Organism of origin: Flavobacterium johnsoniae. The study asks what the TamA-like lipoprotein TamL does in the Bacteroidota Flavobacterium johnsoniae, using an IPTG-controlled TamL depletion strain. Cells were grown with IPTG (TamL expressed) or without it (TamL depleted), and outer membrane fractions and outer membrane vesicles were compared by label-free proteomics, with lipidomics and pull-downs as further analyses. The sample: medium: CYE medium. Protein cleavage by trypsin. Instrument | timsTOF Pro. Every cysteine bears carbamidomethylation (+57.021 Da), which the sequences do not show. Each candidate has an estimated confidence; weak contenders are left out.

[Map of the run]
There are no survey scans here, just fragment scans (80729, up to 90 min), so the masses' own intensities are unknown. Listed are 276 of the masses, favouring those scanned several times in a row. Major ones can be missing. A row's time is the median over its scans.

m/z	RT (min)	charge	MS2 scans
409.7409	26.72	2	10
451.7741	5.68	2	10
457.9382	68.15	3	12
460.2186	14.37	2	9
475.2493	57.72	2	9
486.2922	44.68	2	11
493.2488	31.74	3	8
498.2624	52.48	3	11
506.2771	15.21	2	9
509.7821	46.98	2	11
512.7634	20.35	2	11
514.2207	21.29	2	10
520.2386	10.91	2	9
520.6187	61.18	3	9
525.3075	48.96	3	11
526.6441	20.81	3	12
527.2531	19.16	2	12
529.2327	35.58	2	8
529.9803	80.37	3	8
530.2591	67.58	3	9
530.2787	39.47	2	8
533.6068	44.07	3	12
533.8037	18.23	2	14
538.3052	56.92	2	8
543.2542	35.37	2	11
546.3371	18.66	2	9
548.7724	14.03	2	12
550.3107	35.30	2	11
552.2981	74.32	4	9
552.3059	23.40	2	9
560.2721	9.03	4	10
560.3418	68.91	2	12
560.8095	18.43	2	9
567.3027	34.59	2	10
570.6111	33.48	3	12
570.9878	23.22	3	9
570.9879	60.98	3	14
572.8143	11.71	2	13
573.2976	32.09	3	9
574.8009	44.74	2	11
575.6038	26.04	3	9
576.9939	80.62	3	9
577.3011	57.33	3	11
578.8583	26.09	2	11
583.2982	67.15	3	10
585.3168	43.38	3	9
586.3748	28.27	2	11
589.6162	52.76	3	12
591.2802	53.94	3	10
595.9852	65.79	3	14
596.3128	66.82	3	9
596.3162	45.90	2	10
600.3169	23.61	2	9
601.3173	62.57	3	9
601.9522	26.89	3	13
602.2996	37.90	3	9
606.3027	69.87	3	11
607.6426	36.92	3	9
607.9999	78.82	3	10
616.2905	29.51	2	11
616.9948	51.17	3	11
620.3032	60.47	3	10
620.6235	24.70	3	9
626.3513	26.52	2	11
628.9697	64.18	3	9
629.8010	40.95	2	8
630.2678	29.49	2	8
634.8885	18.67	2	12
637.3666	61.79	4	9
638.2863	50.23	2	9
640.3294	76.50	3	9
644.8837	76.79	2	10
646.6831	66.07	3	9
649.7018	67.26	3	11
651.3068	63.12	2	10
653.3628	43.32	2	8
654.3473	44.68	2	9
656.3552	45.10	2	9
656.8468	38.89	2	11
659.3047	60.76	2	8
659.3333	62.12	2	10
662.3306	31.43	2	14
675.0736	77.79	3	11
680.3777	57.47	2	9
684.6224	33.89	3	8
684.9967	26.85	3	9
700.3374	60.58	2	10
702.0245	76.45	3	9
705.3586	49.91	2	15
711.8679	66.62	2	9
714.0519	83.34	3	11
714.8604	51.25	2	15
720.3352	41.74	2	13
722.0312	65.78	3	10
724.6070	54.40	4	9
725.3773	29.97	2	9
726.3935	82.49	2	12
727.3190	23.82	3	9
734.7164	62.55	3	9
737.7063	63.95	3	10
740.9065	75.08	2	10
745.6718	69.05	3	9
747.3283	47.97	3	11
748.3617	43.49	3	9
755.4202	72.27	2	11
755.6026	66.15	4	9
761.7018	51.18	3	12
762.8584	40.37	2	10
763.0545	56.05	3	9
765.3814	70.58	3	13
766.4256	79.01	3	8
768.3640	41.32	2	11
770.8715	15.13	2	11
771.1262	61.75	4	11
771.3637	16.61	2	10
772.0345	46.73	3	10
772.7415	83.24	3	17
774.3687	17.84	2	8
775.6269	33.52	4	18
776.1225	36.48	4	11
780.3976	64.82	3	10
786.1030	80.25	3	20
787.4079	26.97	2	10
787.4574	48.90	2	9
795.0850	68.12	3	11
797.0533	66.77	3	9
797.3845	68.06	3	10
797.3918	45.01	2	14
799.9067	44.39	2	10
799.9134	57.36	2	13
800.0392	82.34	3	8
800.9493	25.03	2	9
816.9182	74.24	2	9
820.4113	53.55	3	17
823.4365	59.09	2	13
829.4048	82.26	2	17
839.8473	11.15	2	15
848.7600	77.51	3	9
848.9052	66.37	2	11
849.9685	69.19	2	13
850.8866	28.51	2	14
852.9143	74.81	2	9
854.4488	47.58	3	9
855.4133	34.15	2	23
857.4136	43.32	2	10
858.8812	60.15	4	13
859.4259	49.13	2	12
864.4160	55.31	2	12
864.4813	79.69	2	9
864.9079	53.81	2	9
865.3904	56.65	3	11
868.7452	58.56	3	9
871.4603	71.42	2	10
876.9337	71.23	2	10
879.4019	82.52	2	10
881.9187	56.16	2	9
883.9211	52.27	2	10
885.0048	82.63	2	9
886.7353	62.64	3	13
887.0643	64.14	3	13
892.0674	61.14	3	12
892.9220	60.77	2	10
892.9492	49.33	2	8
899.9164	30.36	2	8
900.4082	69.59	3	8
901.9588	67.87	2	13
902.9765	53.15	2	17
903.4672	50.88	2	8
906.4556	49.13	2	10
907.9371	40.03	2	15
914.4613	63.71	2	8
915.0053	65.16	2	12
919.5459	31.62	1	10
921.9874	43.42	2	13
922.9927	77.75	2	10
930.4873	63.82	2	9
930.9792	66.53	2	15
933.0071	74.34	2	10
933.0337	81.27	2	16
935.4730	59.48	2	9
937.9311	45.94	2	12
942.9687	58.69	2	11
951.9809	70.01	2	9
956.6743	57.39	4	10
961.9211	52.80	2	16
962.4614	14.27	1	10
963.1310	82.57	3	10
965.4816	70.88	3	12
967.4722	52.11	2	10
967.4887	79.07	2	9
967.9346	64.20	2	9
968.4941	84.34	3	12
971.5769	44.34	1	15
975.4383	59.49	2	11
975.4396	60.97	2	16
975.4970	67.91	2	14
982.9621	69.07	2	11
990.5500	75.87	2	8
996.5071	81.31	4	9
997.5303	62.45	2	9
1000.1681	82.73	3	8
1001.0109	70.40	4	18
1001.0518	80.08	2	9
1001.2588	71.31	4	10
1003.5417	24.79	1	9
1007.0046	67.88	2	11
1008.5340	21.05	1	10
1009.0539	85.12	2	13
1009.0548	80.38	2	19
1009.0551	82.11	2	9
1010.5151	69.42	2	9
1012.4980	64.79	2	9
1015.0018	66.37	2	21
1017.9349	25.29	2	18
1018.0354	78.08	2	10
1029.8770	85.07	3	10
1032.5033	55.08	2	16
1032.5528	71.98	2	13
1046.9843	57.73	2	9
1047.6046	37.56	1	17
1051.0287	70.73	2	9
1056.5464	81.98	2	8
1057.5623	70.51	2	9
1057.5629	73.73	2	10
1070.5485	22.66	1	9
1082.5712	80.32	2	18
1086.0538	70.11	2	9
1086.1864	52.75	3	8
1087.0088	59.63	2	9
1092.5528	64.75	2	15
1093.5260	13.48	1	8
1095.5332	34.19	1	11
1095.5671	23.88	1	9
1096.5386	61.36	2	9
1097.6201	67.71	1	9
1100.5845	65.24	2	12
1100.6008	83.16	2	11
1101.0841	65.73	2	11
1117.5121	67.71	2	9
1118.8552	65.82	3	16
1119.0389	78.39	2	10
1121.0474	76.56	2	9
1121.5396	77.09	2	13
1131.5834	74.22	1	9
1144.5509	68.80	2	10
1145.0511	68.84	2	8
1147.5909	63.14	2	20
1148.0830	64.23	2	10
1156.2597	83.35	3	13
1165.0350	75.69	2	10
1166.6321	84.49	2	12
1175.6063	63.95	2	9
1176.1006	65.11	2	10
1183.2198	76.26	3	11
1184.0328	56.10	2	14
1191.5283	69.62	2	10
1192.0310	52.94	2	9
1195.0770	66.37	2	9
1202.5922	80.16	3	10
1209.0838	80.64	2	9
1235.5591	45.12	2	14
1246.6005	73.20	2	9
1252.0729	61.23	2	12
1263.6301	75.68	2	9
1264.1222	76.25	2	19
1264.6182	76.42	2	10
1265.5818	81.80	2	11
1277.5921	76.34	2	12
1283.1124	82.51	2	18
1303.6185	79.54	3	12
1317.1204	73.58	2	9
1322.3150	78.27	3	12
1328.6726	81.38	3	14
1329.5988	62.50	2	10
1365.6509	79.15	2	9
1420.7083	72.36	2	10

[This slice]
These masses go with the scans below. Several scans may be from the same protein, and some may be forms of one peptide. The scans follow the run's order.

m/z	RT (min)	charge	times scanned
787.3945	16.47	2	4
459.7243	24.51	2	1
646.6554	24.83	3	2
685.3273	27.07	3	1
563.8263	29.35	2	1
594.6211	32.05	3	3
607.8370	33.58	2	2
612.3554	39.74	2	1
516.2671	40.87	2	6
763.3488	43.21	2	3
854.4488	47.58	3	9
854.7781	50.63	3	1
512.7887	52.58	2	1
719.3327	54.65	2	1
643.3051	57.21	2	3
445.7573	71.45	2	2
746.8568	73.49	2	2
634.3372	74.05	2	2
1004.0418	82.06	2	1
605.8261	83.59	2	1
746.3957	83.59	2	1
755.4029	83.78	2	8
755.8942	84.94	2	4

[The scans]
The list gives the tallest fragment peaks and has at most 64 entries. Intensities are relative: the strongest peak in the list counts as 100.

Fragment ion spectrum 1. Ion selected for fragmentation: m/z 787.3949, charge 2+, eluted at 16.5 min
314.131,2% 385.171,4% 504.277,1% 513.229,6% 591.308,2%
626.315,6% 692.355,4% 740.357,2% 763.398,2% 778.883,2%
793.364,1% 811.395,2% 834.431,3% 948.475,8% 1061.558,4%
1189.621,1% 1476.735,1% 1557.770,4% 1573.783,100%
Rank 1: PTDAQINAATSQTQK (confident, 99%)
Ion assignments: {"1573.783": "parent", "948.475": "y9", "513.229": "b5", "626.315": "b6", "1061.558": "y10", "385.171": "b4", "692.355": "y6", "834.431": "y8", "811.395": "b8", "591.308": "y5", "763.398": "y7", "314.131": "b3", "740.357": "b7", "778.883": "parent-NH3 2+", "1476.735": "y14", "1189.621": "y11", "504.277": "y4"}

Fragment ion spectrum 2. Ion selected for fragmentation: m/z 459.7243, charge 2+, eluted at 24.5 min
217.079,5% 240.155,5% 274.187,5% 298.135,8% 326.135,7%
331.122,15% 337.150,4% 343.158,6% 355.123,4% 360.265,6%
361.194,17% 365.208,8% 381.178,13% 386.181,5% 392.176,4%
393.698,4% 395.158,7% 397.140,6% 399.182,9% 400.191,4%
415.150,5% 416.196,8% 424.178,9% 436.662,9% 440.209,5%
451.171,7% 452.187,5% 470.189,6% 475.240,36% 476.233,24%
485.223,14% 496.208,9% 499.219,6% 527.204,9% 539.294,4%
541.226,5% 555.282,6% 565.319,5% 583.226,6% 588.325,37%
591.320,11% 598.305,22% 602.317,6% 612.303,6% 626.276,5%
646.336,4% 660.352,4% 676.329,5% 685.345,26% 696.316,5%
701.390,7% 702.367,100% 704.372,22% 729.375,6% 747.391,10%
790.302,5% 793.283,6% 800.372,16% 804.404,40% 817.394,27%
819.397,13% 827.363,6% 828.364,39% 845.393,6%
Rank 1: TDNINWR (confident, 98%)
Ion assignments: {"702.367": "y5", "588.325": "y4", "475.240": "y3", "817.394": "y6", "685.345": "y5-NH3", "361.194": "y2", "800.372": "y6-NH3", "331.122": "b3", "343.158": "internal DNI", "217.079": "b2", "541.226": "b5-NH3", "400.191": "y6-H2O 2+"}

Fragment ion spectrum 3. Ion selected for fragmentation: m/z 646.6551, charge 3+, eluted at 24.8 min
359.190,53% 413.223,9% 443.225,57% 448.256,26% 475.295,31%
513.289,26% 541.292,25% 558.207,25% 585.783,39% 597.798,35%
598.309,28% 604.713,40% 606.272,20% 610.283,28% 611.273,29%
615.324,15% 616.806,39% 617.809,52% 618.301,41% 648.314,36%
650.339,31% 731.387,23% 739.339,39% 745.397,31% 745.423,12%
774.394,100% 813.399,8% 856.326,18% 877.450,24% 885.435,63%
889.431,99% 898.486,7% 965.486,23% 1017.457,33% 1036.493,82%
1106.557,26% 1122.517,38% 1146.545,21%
Rank 1: RGAGAQGFSGFQPSDAKEK (fairly confident, 90%)
Ion assignments: {"774.394": "y7", "889.431": "b10", "1036.493": "b11", "885.435": "y8-NH3", "443.225": "y8-NH3 2+", "475.295": "y4", "598.309": "b7", "513.289": "a6", "1106.557": "y10", "541.292": "b6", "1146.545": "b12-H2O", "413.223": "b5"}

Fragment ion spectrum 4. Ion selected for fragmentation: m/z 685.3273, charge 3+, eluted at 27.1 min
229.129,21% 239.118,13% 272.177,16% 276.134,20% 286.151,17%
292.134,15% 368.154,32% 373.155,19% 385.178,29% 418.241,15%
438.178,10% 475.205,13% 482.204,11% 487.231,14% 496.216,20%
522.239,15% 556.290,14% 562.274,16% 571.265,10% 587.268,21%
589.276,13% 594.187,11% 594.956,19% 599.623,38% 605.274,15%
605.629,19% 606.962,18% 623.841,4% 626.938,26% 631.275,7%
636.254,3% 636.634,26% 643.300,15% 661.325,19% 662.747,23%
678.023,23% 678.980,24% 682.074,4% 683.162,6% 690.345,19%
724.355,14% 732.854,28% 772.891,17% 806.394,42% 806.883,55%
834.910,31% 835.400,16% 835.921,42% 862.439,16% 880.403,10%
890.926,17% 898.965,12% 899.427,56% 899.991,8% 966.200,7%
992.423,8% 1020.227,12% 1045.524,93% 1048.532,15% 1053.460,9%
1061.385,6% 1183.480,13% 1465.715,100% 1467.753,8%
Rank 1: GAGAQGFSGFQ(deam)PSDAKEKDR (fairly confident, 85%)
Ion assignments: {"1465.715": "y13", "1045.524": "y9", "899.427": "y16 2+", "806.883": "y14 2+", "368.154": "b5-NH3", "385.178": "b5", "661.325": "y11 2+", "890.926": "y16-NH3 2+", "835.400": "y15 2+", "418.241": "y3", "724.355": "y13-H2O 2+", "589.276": "b7", "239.118": "b4-H2O", "571.265": "b7-H2O", "880.403": "b10", "992.423": "b11-NH3"}

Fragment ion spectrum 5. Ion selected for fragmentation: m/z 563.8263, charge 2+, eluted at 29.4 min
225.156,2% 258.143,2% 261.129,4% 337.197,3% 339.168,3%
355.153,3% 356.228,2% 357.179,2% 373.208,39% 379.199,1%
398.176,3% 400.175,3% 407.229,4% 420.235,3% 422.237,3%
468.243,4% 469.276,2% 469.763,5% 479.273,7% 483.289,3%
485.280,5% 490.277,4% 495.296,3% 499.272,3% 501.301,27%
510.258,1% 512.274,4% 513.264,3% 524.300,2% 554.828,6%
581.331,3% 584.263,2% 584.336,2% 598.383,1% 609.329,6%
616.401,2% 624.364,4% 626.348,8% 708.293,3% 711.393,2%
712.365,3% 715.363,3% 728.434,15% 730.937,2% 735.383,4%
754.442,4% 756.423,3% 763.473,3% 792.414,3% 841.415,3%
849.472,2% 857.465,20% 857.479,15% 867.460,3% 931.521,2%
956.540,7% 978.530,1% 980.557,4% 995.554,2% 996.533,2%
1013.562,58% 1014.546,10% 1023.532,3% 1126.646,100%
Rank 1: IGVENLKPEK (confident, 99%)
Ion assignments: {"1126.646": "parent", "1013.562": "y9", "373.208": "y3", "501.301": "y4", "728.434": "y6", "857.479": "y7", "626.348": "b6", "956.540": "y8", "554.828": "parent-H2O 2+", "609.329": "b6-NH3", "469.763": "y8-H2O 2+", "754.442": "b7", "980.557": "b9", "420.235": "y7-H2O 2+", "483.289": "y4-H2O", "513.264": "b5", "339.168": "internal ENL-H2O", "357.179": "internal ENL", "356.228": "internal NLK", "996.533": "y9-NH3", "711.393": "y6-NH3", "995.554": "y9-H2O", "258.143": "y2-H2O"}

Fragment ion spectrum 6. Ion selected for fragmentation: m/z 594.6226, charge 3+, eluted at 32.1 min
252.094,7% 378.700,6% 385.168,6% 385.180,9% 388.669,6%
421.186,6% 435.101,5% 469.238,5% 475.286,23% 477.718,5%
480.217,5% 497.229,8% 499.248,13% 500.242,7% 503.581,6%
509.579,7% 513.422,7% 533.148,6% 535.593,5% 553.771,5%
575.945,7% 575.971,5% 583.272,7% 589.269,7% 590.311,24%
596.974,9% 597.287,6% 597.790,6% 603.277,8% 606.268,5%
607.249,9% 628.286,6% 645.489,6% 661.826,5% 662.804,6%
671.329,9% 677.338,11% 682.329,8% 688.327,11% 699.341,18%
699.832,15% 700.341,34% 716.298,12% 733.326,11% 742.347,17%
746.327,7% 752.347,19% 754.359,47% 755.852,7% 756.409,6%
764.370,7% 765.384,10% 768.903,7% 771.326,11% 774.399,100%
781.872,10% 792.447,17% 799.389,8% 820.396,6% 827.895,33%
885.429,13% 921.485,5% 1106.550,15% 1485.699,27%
Relative to scan 3, this peptide measures about 156.10 Da lighter. Shared peaks include scan 3's y4, y7 and y10. Shifted by that mass: that scan's b10 to 733.326 (b9 here).
Rank 1: GAGAQGFSGFQPSDAKEK (fairly confident, 90%)
Ion assignments: {"774.399": "y7", "754.359": "y14-H2O 2+", "590.311": "y5", "475.286": "y4", "699.341": "y13 2+", "1106.550": "y10", "499.248": "internal PSDAK", "885.429": "y8-NH3", "716.298": "b9-NH3", "733.326": "b9", "677.338": "y6", "385.180": "b5", "589.269": "b7", "378.700": "y7-H2O 2+", "597.790": "y11 2+ 13C", "597.287": "y11 2+", "628.286": "internal PSDAKE", "553.771": "y10 2+", "661.826": "y12-H2O 2+"}

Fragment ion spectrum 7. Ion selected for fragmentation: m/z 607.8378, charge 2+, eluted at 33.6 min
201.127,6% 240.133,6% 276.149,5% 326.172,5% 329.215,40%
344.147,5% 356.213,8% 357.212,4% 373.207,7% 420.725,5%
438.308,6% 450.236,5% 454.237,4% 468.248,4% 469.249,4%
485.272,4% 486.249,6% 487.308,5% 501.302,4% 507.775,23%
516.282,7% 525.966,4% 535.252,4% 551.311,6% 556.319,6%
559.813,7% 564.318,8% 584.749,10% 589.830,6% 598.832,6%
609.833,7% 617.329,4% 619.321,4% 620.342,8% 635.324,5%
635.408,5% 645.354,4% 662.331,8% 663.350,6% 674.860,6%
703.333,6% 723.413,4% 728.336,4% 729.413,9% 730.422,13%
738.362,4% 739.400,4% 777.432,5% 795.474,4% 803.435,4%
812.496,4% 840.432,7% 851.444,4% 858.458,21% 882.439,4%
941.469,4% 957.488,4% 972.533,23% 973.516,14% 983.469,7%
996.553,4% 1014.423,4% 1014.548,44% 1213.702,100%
Rank 1: SIGVEN(deam)LKPEK (fairly confident, 95%)
Ion assignments: {"1014.548": "y9", "329.215": "a4", "507.775": "y9 2+", "858.458": "y7", "729.413": "y6", "564.318": "y10 2+", "373.207": "y3", "598.832": "parent-H2O 2+", "240.133": "b3-H2O", "486.249": "b5", "420.725": "y7-H2O 2+", "344.147": "internal VEN(deam)", "357.212": "b4", "468.248": "b5-H2O", "501.302": "y4"}

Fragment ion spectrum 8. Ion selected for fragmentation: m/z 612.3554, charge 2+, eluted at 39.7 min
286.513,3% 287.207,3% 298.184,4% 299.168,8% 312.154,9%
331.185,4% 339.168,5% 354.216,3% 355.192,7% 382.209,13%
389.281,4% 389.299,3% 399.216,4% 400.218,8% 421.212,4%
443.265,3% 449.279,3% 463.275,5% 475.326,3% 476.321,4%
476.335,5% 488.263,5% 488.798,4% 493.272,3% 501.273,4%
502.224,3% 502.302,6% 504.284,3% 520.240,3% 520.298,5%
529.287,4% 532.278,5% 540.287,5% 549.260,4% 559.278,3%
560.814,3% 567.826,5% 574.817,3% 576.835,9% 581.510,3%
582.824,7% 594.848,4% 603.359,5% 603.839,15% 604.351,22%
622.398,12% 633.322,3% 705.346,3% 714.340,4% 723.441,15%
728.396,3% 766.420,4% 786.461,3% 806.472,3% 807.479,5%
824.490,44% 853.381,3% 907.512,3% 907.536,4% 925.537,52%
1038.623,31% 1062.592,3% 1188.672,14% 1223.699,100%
Rank 1: ANLTTTFSIKK (confident, 99%)
Ion assignments: {"1223.699": "parent", "925.537": "y8", "824.490": "y7", "1038.623": "y9", "723.441": "y6", "603.839": "parent-NH3 2+", "382.209": "b4-H2O", "622.398": "y5", "576.835": "y10 2+", "400.218": "b4", "299.168": "b3", "463.275": "y8 2+", "567.826": "y10-H2O 2+", "603.359": "parent-H2O 2+", "907.536": "y8-H2O", "501.273": "b5", "475.326": "y4", "806.472": "y7-H2O"}

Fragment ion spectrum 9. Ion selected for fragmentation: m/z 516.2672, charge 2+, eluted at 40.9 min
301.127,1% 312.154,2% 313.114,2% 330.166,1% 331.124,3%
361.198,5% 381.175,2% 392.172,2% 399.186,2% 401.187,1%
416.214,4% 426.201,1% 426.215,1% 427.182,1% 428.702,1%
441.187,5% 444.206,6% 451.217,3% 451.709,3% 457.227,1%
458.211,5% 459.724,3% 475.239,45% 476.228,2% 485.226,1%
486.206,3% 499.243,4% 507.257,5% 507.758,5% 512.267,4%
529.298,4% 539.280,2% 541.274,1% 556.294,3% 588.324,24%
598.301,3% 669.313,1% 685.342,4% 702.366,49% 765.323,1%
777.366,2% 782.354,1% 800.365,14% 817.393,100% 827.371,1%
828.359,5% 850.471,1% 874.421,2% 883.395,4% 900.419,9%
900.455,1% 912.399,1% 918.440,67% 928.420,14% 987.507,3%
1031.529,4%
Compared with scan 2, this peptide measures about 113.09 Da heavier. Shared peaks include that scan's y2, y3, y4, y5 and y6. Moved by the same mass: that scan's b2 to 330.166 (b3 here), b3 to 444.206 (b4 here).
Rank 1: LTDNINWR (confident, 99%)
Ion assignments: {"817.393": "y6", "918.440": "y7", "702.366": "y5", "475.239": "y3", "588.324": "y4", "800.365": "y6-NH3", "444.206": "b4", "458.211": "y3-NH3", "361.198": "y2", "507.758": "parent-NH3 2+", "507.257": "parent-H2O 2+", "685.342": "y5-NH3", "1031.529": "parent", "416.214": "a4", "459.724": "y7 2+", "331.124": "internal TDN", "539.280": "b5-H2O", "312.154": "b3-H2O", "313.114": "internal TDN-H2O", "301.127": "internal NW", "330.166": "b3", "426.201": "b4-H2O", "457.227": "y3-H2O", "427.182": "b4-NH3"}

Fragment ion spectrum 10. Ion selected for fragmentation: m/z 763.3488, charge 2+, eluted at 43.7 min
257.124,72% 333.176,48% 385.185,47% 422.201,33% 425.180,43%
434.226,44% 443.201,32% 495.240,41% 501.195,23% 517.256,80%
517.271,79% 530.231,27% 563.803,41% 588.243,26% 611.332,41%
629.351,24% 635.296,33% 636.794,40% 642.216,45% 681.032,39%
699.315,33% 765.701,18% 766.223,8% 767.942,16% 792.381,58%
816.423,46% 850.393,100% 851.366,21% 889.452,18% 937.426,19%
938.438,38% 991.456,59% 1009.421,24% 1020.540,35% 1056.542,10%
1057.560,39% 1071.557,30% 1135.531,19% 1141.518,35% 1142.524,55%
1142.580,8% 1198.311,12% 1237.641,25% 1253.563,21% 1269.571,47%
Compared with scan 4, the neutral mass is about 528.28 Da lighter. Shared peaks include that scan's b5. Shifted by that mass, divided by the ion's charge: scan 4's y9 to 517.256 (y5 here), y13 to 937.426 (y9 here), y16 2+ to 635.296 (y12 2+ here).
Rank 1: GAGAQGFSGFQ(deam)PSDAK (leaning, 80%)
Ion assignments: {"850.393": "y8", "517.256": "y5", "257.124": "b4", "333.176": "y3", "385.185": "b5", "1269.571": "y12", "425.180": "b6-NH3", "1141.518": "y11", "635.296": "y12 2+", "699.315": "y14 2+", "1009.421": "b11", "937.426": "y9"}

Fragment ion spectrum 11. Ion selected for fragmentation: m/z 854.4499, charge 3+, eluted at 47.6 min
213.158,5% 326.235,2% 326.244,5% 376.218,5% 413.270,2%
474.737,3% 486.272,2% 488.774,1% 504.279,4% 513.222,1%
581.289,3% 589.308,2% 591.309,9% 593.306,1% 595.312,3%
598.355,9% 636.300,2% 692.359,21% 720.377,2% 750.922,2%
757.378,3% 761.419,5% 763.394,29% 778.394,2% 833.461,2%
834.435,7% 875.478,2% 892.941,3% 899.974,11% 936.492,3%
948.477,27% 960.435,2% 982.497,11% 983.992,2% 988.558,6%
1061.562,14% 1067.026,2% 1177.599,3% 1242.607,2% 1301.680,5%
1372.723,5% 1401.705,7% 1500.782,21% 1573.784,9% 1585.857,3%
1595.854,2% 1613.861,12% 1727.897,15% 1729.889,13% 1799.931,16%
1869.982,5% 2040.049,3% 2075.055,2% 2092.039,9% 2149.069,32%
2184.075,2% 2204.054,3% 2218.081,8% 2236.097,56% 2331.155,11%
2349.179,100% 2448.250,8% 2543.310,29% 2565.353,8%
Against scan 1, this peptide measures about 987.55 Da heavier. The peaks in common include scan 1's y4, y5, y6, y7, y8, y9 and y10. Shifted by that mass: scan 1's b3 to 1301.680 (b12 here), b4 to 1372.723 (b13 here), b5 to 1500.782 (b14 here), b6 to 1613.861 (b15 here), b7 to 1727.897 (b16 here).
Rank 1: IVLSGQYARPTDAQINAATSQTQK (confident, 99%)
Ion assignments: {"2349.179": "y22", "2236.097": "y21", "2149.069": "y20", "763.394": "y7", "948.477": "y9", "1500.782": "b14", "692.359": "y6", "1727.897": "b16", "1061.562": "y10", "1729.889": "y16", "1613.861": "b15", "899.974": "b17 2+", "982.497": "y18 2+", "2331.155": "y22-H2O", "2092.039": "y19", "598.355": "b6", "1573.784": "y15", "591.309": "y5", "2218.081": "y21-H2O", "2448.250": "y23", "834.435": "y8", "988.558": "b9", "1301.680": "b12", "326.244": "b3", "1372.723": "b13", "1869.982": "b18", "213.158": "b2", "761.419": "b7", "376.218": "y3", "504.279": "y4", "474.737": "y9 2+", "595.312": "y11 2+", "2040.049": "b20-H2O", "1595.854": "b15-H2O", "778.394": "y15-H2O 2+", "486.272": "y4-H2O", "413.270": "b4"}

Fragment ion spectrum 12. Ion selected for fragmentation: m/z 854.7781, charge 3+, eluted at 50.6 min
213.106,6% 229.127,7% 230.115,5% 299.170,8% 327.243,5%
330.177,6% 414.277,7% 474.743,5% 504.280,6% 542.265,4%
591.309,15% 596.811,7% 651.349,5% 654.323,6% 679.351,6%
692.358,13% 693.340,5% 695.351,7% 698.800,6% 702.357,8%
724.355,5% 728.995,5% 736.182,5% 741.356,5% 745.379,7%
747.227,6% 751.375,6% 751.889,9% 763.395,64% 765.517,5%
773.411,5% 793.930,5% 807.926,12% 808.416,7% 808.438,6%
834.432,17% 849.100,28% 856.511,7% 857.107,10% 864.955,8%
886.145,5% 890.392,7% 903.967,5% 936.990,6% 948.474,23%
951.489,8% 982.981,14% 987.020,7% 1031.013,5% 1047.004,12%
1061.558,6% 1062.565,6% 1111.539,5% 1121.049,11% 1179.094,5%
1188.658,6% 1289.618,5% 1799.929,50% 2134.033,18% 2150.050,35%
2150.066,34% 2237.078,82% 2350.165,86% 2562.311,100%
Relative to scan 11, this peptide measures about 0.98 Da heavier. The peaks in common include scan 11's y4, y5, y6, y7, y8, y9, y9 2+ and y10. Moved by the same mass, divided by the ion's charge: that scan's y18 2+ to 982.981, y20 to 2150.050, y21 to 2237.078, y22 to 2350.165.
Rank 1: IVLSGQYARPTDAQ(deam)INAATSQTQK (fairly confident, 95%)
Ion assignments: {"2562.311": "parent", "2350.165": "y22", "2237.078": "y21", "763.395": "y7", "1799.929": "b17", "2150.050": "y20", "849.100": "parent-NH3 3+", "948.474": "y9", "834.432": "y8", "591.309": "y5", "982.981": "y18 2+", "692.358": "y6", "807.926": "b15 2+", "299.170": "internal INA", "864.955": "b16 2+", "745.379": "y7-H2O", "1062.565": "y10 13C", "1061.558": "y10", "504.280": "y4", "474.743": "y9 2+", "651.349": "b12 2+", "230.115": "internal QT"}

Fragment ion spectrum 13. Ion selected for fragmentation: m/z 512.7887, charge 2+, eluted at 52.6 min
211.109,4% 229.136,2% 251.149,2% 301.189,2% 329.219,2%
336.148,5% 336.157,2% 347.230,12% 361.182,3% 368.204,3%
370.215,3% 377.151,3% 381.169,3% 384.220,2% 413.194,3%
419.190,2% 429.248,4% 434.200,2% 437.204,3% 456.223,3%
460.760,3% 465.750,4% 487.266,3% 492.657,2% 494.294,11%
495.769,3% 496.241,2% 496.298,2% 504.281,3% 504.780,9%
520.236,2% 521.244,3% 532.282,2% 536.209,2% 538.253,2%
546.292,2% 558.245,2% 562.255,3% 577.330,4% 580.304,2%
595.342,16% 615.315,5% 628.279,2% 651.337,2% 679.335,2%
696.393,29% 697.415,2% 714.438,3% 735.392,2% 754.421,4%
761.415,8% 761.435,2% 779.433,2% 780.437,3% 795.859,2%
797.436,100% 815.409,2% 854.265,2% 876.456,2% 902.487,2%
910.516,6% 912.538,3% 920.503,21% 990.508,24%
Rank 1: NLTTTFSIK (confident, 99%)
Ion assignments: {"797.436": "y7", "696.393": "y6", "595.342": "y5", "347.230": "y3", "494.294": "y4", "910.516": "y8", "211.109": "b2-NH3", "577.330": "y5-H2O", "413.194": "b4-NH3", "504.281": "parent-NH3 2+", "437.204": "internal TTFS", "301.189": "a3", "329.219": "y3-H2O", "779.433": "y7-H2O"}

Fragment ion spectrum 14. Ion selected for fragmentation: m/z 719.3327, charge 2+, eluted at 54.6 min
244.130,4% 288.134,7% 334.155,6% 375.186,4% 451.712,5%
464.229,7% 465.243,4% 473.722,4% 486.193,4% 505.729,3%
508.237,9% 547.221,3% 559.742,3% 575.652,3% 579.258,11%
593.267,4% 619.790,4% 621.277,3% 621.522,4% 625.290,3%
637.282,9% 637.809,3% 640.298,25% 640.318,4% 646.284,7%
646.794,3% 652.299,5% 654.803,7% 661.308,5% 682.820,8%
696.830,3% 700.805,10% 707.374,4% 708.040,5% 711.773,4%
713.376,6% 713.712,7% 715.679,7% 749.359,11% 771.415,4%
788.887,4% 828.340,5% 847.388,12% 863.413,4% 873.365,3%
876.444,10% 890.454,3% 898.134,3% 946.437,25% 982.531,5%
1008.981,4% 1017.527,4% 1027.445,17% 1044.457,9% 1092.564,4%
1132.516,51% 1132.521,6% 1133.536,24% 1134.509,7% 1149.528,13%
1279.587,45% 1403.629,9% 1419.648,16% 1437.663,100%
Rank 1: ASFWT(-h2o)NGIDSETK (tentative, 60%)
Ion assignments: {"1437.663": "parent", "1279.587": "y11", "946.437": "y9", "640.298": "y11 2+", "579.258": "y5", "749.359": "y7", "1044.457": "b10-NH3", "288.134": "b3-H2O", "464.229": "y4", "1132.521": "y10", "473.722": "y9 2+", "375.186": "y7 2+", "863.413": "y8"}

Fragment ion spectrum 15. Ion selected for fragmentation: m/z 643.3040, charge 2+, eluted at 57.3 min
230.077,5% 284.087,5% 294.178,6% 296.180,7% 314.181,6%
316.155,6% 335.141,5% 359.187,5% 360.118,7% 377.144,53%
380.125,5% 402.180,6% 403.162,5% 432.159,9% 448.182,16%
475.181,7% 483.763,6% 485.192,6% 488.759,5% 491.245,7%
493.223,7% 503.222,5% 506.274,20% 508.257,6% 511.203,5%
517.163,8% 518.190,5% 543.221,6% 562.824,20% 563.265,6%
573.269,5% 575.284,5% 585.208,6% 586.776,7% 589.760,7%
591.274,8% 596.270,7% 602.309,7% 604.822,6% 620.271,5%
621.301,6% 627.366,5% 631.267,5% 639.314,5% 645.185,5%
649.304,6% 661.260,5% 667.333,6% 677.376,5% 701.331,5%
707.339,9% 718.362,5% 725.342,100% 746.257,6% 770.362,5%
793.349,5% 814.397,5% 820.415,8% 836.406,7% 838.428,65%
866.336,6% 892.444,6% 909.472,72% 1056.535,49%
Rank 1: NDFALSFNETK (confident, 99%)
Ion assignments: {"725.342": "y6", "909.472": "y8", "838.428": "y7", "377.144": "b3", "1056.535": "y9", "448.182": "b4", "707.339": "y6-H2O", "820.415": "y7-H2O", "491.245": "y4", "360.118": "b3-NH3", "892.444": "y8-NH3", "230.077": "b2", "631.267": "b6-NH3"}

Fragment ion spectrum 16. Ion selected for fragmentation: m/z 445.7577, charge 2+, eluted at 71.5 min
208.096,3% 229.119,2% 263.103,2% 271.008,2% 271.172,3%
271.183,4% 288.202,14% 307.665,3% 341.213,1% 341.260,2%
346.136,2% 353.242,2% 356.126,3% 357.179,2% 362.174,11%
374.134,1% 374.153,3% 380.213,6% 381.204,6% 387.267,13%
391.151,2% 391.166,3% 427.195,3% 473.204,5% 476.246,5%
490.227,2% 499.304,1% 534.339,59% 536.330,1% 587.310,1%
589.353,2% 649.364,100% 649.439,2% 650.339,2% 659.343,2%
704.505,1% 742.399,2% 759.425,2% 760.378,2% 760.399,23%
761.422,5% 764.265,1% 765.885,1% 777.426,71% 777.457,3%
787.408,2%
Rank 1: IQDFVIR (confident, 99%)
Ion assignments: {"649.364": "y5", "777.426": "y6", "534.339": "y4", "760.399": "y6-NH3", "288.202": "y2", "387.267": "y3", "380.213": "y6-H2O 2+", "271.172": "y2-NH3", "490.227": "internal QDFV", "357.179": "b3", "759.425": "y6-H2O", "263.103": "internal DF"}

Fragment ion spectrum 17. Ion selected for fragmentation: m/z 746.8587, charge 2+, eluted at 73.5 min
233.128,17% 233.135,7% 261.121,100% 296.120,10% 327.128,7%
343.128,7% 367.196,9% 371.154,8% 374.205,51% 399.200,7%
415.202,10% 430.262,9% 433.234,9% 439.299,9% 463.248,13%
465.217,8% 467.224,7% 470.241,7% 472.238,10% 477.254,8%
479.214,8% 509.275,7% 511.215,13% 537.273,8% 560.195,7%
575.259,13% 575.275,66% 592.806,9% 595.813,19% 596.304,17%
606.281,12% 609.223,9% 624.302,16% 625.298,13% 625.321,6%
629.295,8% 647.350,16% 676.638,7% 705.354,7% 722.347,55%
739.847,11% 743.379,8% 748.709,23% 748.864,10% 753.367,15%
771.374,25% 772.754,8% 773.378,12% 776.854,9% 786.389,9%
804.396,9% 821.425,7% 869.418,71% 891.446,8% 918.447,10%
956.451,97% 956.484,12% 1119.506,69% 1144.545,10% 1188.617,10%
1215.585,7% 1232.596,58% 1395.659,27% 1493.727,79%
Rank 1: PYIYSFFPESSR (confident, 99%)
Ion assignments: {"261.121": "b2", "956.451": "y8", "869.418": "y7", "1119.506": "y9", "575.275": "y5", "1232.596": "y10", "722.347": "y6", "374.205": "b3", "1395.659": "y11", "771.374": "b6", "233.128": "a2", "596.304": "a5", "624.302": "b5", "753.367": "b6-H2O", "606.281": "b5-H2O", "918.447": "b7", "1144.545": "b9", "537.273": "b4", "743.379": "a6", "1215.585": "y10-NH3", "509.275": "a4"}

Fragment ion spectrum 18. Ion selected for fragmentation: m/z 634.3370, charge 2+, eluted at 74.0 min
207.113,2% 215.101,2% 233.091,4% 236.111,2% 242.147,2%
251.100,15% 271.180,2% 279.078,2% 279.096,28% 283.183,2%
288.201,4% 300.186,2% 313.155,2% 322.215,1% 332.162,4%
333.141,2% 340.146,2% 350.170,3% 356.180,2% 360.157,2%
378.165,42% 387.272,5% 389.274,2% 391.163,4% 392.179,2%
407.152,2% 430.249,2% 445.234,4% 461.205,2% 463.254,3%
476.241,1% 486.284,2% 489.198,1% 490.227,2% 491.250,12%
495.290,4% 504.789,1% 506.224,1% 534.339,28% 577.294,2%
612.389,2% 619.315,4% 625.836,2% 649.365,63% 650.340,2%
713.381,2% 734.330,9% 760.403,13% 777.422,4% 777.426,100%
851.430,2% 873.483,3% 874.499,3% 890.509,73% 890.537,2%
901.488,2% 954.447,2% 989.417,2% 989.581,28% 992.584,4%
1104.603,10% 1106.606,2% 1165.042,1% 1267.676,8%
Compared with scan 16, this peptide measures about 377.16 Da heavier. The peaks in common include that scan's y2, y3, y4, y5 and y6. Shifted by that mass: that scan's b3 to 734.330 (b6 here).
Rank 1: YDVIQDFVIR (confident, 99%)
Ion assignments: {"777.426": "y6", "890.509": "y7", "649.365": "y5", "378.165": "b3", "989.581": "y8", "534.339": "y4", "279.096": "b2", "251.100": "a2", "760.403": "y6-NH3", "491.250": "b4", "1104.603": "y9", "734.330": "b6", "387.272": "y3", "495.290": "y8 2+", "391.163": "internal QDF", "288.201": "y2", "619.315": "b5", "873.483": "y7-NH3", "463.254": "a4", "350.170": "a3", "271.180": "y2-NH3", "360.157": "b3-H2O", "625.836": "parent-NH3 2+", "215.101": "internal DV", "490.227": "internal QDFV", "486.284": "y8-H2O 2+"}

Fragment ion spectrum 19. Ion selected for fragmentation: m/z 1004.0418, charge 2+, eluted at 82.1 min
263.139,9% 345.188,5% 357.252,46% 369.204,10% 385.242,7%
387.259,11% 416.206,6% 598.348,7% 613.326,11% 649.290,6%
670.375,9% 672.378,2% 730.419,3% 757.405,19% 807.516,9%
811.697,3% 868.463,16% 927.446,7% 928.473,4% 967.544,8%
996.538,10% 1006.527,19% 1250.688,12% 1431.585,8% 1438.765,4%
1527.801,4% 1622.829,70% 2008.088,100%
Rank 1: TGILPSTSPLIVTDFFGNK (fairly confident, 90%)
Ion assignments: {"1622.829": "y15", "757.405": "b8", "868.463": "y16 2+", "1250.688": "y11", "670.375": "b7", "967.544": "b10", "385.242": "b4", "927.446": "y8", "1438.765": "y13"}

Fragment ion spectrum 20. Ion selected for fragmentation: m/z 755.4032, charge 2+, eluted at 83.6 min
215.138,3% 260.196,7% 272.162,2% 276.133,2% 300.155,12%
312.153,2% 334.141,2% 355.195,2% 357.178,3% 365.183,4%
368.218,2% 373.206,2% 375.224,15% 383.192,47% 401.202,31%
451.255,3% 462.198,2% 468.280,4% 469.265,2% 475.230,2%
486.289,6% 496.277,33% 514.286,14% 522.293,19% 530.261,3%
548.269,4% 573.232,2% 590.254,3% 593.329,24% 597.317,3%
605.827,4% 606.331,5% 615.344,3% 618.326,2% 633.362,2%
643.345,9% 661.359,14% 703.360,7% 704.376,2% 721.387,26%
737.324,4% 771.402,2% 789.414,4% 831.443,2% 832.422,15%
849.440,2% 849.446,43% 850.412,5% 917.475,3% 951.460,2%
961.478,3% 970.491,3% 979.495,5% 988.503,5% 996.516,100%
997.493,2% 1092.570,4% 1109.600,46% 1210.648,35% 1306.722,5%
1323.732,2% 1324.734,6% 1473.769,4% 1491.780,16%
Rank 1: DALTLFQQAFDLK (confident, 99%)
Ion assignments: {"996.516": "y8", "383.192": "b4-H2O", "1109.600": "y9", "849.446": "y7", "1210.648": "y10", "496.277": "b5-H2O", "401.202": "b4", "721.387": "y6", "593.329": "y5", "522.293": "y4", "375.224": "y3", "832.422": "y7-NH3", "514.286": "b5", "661.359": "b6", "300.155": "b3", "643.345": "b6-H2O", "260.196": "y2", "486.289": "a5", "979.495": "y8-NH3", "988.503": "b9", "606.331": "y10 2+ 13C", "605.827": "y10 2+", "1092.570": "y9-NH3", "789.414": "b7", "917.475": "b8", "970.491": "b9-H2O", "597.317": "y10-NH3 2+", "215.138": "internal LT", "475.230": "internal FQQA", "373.206": "a4", "462.198": "internal QAFD", "633.362": "a6", "334.141": "internal AFD", "1323.732": "y11", "831.443": "y7-H2O", "272.162": "a3", "276.133": "internal FQ", "771.402": "b7-H2O"}

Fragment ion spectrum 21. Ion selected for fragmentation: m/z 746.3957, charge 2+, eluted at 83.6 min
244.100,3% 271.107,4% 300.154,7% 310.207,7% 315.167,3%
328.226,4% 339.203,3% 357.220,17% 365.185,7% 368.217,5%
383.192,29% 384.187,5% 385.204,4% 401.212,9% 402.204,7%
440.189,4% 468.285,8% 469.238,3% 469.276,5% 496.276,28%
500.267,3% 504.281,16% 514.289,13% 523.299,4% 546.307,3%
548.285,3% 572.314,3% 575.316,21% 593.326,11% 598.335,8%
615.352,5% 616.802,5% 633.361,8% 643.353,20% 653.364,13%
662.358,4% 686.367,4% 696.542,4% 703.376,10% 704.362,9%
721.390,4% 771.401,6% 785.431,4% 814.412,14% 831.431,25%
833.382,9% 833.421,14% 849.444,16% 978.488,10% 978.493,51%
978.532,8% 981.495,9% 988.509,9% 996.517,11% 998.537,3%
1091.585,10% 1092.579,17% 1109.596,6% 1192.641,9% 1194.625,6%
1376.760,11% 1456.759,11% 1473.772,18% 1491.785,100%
Against scan 20, this peptide measures about 18.01 Da lighter. Shared peaks include that scan's b3, b5 and b9. Shifted by that mass: that scan's y4 to 504.281, y5 to 575.316, y6 to 703.376, y7 to 831.431, y8 to 978.493.
Rank 1: DALTLFQQAFD(-h2o)LK (fairly confident, 85%)
Ion assignments: {"1491.785": "parent", "978.493": "y8", "383.192": "b4-H2O", "496.276": "b5-H2O", "831.431": "y7", "575.316": "y5", "643.353": "b6-H2O", "357.220": "y3", "504.281": "y4", "814.412": "y7-NH3", "514.289": "b5", "653.364": "y11 2+", "1376.760": "y12", "703.376": "y6", "1091.585": "y9", "988.509": "b9", "1192.641": "y10", "300.154": "b3", "771.401": "b7-H2O", "546.307": "y9 2+", "339.203": "y3-H2O"}

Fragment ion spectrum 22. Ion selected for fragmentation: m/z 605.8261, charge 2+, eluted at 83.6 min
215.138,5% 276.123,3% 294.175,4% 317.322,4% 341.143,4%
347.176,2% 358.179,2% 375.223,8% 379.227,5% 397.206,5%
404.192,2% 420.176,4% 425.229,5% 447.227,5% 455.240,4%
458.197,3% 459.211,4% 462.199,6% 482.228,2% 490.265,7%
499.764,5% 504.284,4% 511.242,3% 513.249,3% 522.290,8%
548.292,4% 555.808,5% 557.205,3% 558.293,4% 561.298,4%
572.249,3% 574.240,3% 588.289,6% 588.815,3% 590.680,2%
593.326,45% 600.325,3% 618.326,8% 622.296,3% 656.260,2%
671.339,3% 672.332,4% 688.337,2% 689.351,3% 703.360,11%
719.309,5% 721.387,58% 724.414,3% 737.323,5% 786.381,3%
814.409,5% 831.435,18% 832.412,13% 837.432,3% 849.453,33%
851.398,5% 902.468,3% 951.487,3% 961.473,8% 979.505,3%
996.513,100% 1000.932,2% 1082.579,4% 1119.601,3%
Relative to scan 20, the neutral mass is about 299.15 Da lighter. Shared peaks include that scan's y3, y4, y5, y6, y7 and y8. Shifted by that mass: scan 20's b5 to 215.138 (b2 here), b7 to 490.265 (b4 here), b8 to 618.326 (b5 here), b9 to 689.351 (b6 here).
Rank 1: TLFQQAFDLK (confident, 99%)
Ion assignments: {"996.513": "y8", "721.387": "y6", "593.326": "y5", "849.453": "y7", "831.435": "y7-H2O", "832.412": "y7-NH3", "522.290": "y4", "375.223": "y3", "618.326": "b5", "490.265": "b4", "462.199": "internal QAFD", "425.229": "y7 2+", "215.138": "b2", "504.284": "y4-H2O", "672.332": "b6-NH3", "671.339": "b6-H2O", "689.351": "b6", "404.192": "internal FQQ"}

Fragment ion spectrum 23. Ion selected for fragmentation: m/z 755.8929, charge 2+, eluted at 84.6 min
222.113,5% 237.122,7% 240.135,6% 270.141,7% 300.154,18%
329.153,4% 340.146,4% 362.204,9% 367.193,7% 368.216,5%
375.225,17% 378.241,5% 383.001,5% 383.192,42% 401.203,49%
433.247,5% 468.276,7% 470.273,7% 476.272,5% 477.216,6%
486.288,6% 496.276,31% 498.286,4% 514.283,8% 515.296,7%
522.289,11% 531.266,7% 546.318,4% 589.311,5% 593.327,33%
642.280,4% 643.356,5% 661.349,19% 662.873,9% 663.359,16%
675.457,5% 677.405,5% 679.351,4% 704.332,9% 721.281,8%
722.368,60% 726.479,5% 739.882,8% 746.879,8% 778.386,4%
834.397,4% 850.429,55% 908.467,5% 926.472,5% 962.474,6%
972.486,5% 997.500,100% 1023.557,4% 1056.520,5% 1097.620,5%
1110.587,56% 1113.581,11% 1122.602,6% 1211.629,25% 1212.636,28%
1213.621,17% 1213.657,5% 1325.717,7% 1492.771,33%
Compared with scan 20, the neutral mass is about 0.98 Da heavier. Shared peaks include that scan's b3, b4, b5, b6, y3, y4 and y5. Moved by the same mass: scan 20's y6 to 722.368, y7 to 850.429, y8 to 997.500, y9 to 1110.587, y10 to 1211.629.
Rank 1: DALTLFQQ(deam)AFDLK (confident, 98%)
Ion assignments: {"997.500": "y8", "722.368": "y6", "1110.587": "y9", "850.429": "y7", "401.203": "b4", "383.192": "b4-H2O", "593.327": "y5", "496.276": "b5-H2O", "1212.636": "y10 13C", "1211.629": "y10", "661.349": "b6", "300.154": "b3", "375.225": "y3", "522.289": "y4", "662.873": "y11 2+", "362.204": "internal TLF", "514.283": "b5", "746.879": "parent-H2O 2+", "972.486": "b9-NH3", "643.356": "b6-H2O"}

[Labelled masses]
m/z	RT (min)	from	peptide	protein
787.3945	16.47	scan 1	PTDAQINAATSQTQK	TonB-dependent receptor, plug (A5FJU2)
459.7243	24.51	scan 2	TDNINWR	TonB-dependent receptor, plug (A5FJU2)
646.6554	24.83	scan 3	RGAGAQGFSGFQPSDAKEK	TonB-dependent receptor, plug (A5FJU2)
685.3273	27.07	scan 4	GAGAQGFSGFQ(deam)PSDAKEKDR	TonB-dependent receptor, plug (A5FJU2)
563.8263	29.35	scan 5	IGVENLKPEK	TonB-dependent receptor, plug (A5FJU2)
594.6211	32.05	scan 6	GAGAQGFSGFQPSDAKEK	TonB-dependent receptor, plug (A5FJU2)
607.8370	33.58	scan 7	SIGVEN(deam)LKPEK	TonB-dependent receptor, plug (A5FJU2)
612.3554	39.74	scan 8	ANLTTTFSIKK	TonB-dependent receptor, plug (A5FJU2)
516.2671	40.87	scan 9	LTDNINWR	TonB-dependent receptor, plug (A5FJU2)
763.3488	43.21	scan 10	GAGAQGFSGFQ(deam)PSDAK (uncertain)	TonB-dependent receptor, plug (A5FJU2), if the peptide is right
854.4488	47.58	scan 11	IVLSGQYARPTDAQINAATSQTQK	TonB-dependent receptor, plug (A5FJU2)
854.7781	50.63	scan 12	IVLSGQYARPTDAQ(deam)INAATSQTQK	TonB-dependent receptor, plug (A5FJU2)
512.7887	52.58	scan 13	NLTTTFSIK	TonB-dependent receptor, plug (A5FJU2)
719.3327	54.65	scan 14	ASFWT(-h2o)NGIDSETK (uncertain)	TonB-dependent receptor, plug (A5FJU2), if the peptide is right
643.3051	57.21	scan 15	NDFALSFNETK	TonB-dependent receptor, plug (A5FJU2)
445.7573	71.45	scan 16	IQDFVIR	TonB-dependent receptor, plug (A5FJU2)
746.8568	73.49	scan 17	PYIYSFFPESSR	TonB-dependent receptor, plug (A5FJU2)
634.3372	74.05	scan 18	YDVIQDFVIR	TonB-dependent receptor, plug (A5FJU2)
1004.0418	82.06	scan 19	TGILPSTSPLIVTDFFGNK	TonB-dependent receptor, plug (A5FJU2)
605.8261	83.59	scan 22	TLFQQAFDLK	TonB-dependent receptor, plug (A5FJU2)
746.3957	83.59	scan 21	DALTLFQQAFD(-h2o)LK	TonB-dependent receptor, plug (A5FJU2)
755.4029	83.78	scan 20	DALTLFQQAFDLK	TonB-dependent receptor, plug (A5FJU2)
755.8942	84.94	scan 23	DALTLFQQ(deam)AFDLK	TonB-dependent receptor, plug (A5FJU2)

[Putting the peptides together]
- Scans 1, 2, 3, 4, 5, 6, 7, 8, 9, 11, 12, 13, 15, 16, 17, 18, 19, 20, 21, 22 and 23: 18 peptides of TonB-dependent receptor, plug (Fjoh_1490, A5FJU2). These scans cover residues 515-554, 599-606, 650-660, 692-728, 755-775, 793-804 and 816-826 of its 948 residues. Scans 10 and 14 may belong here too.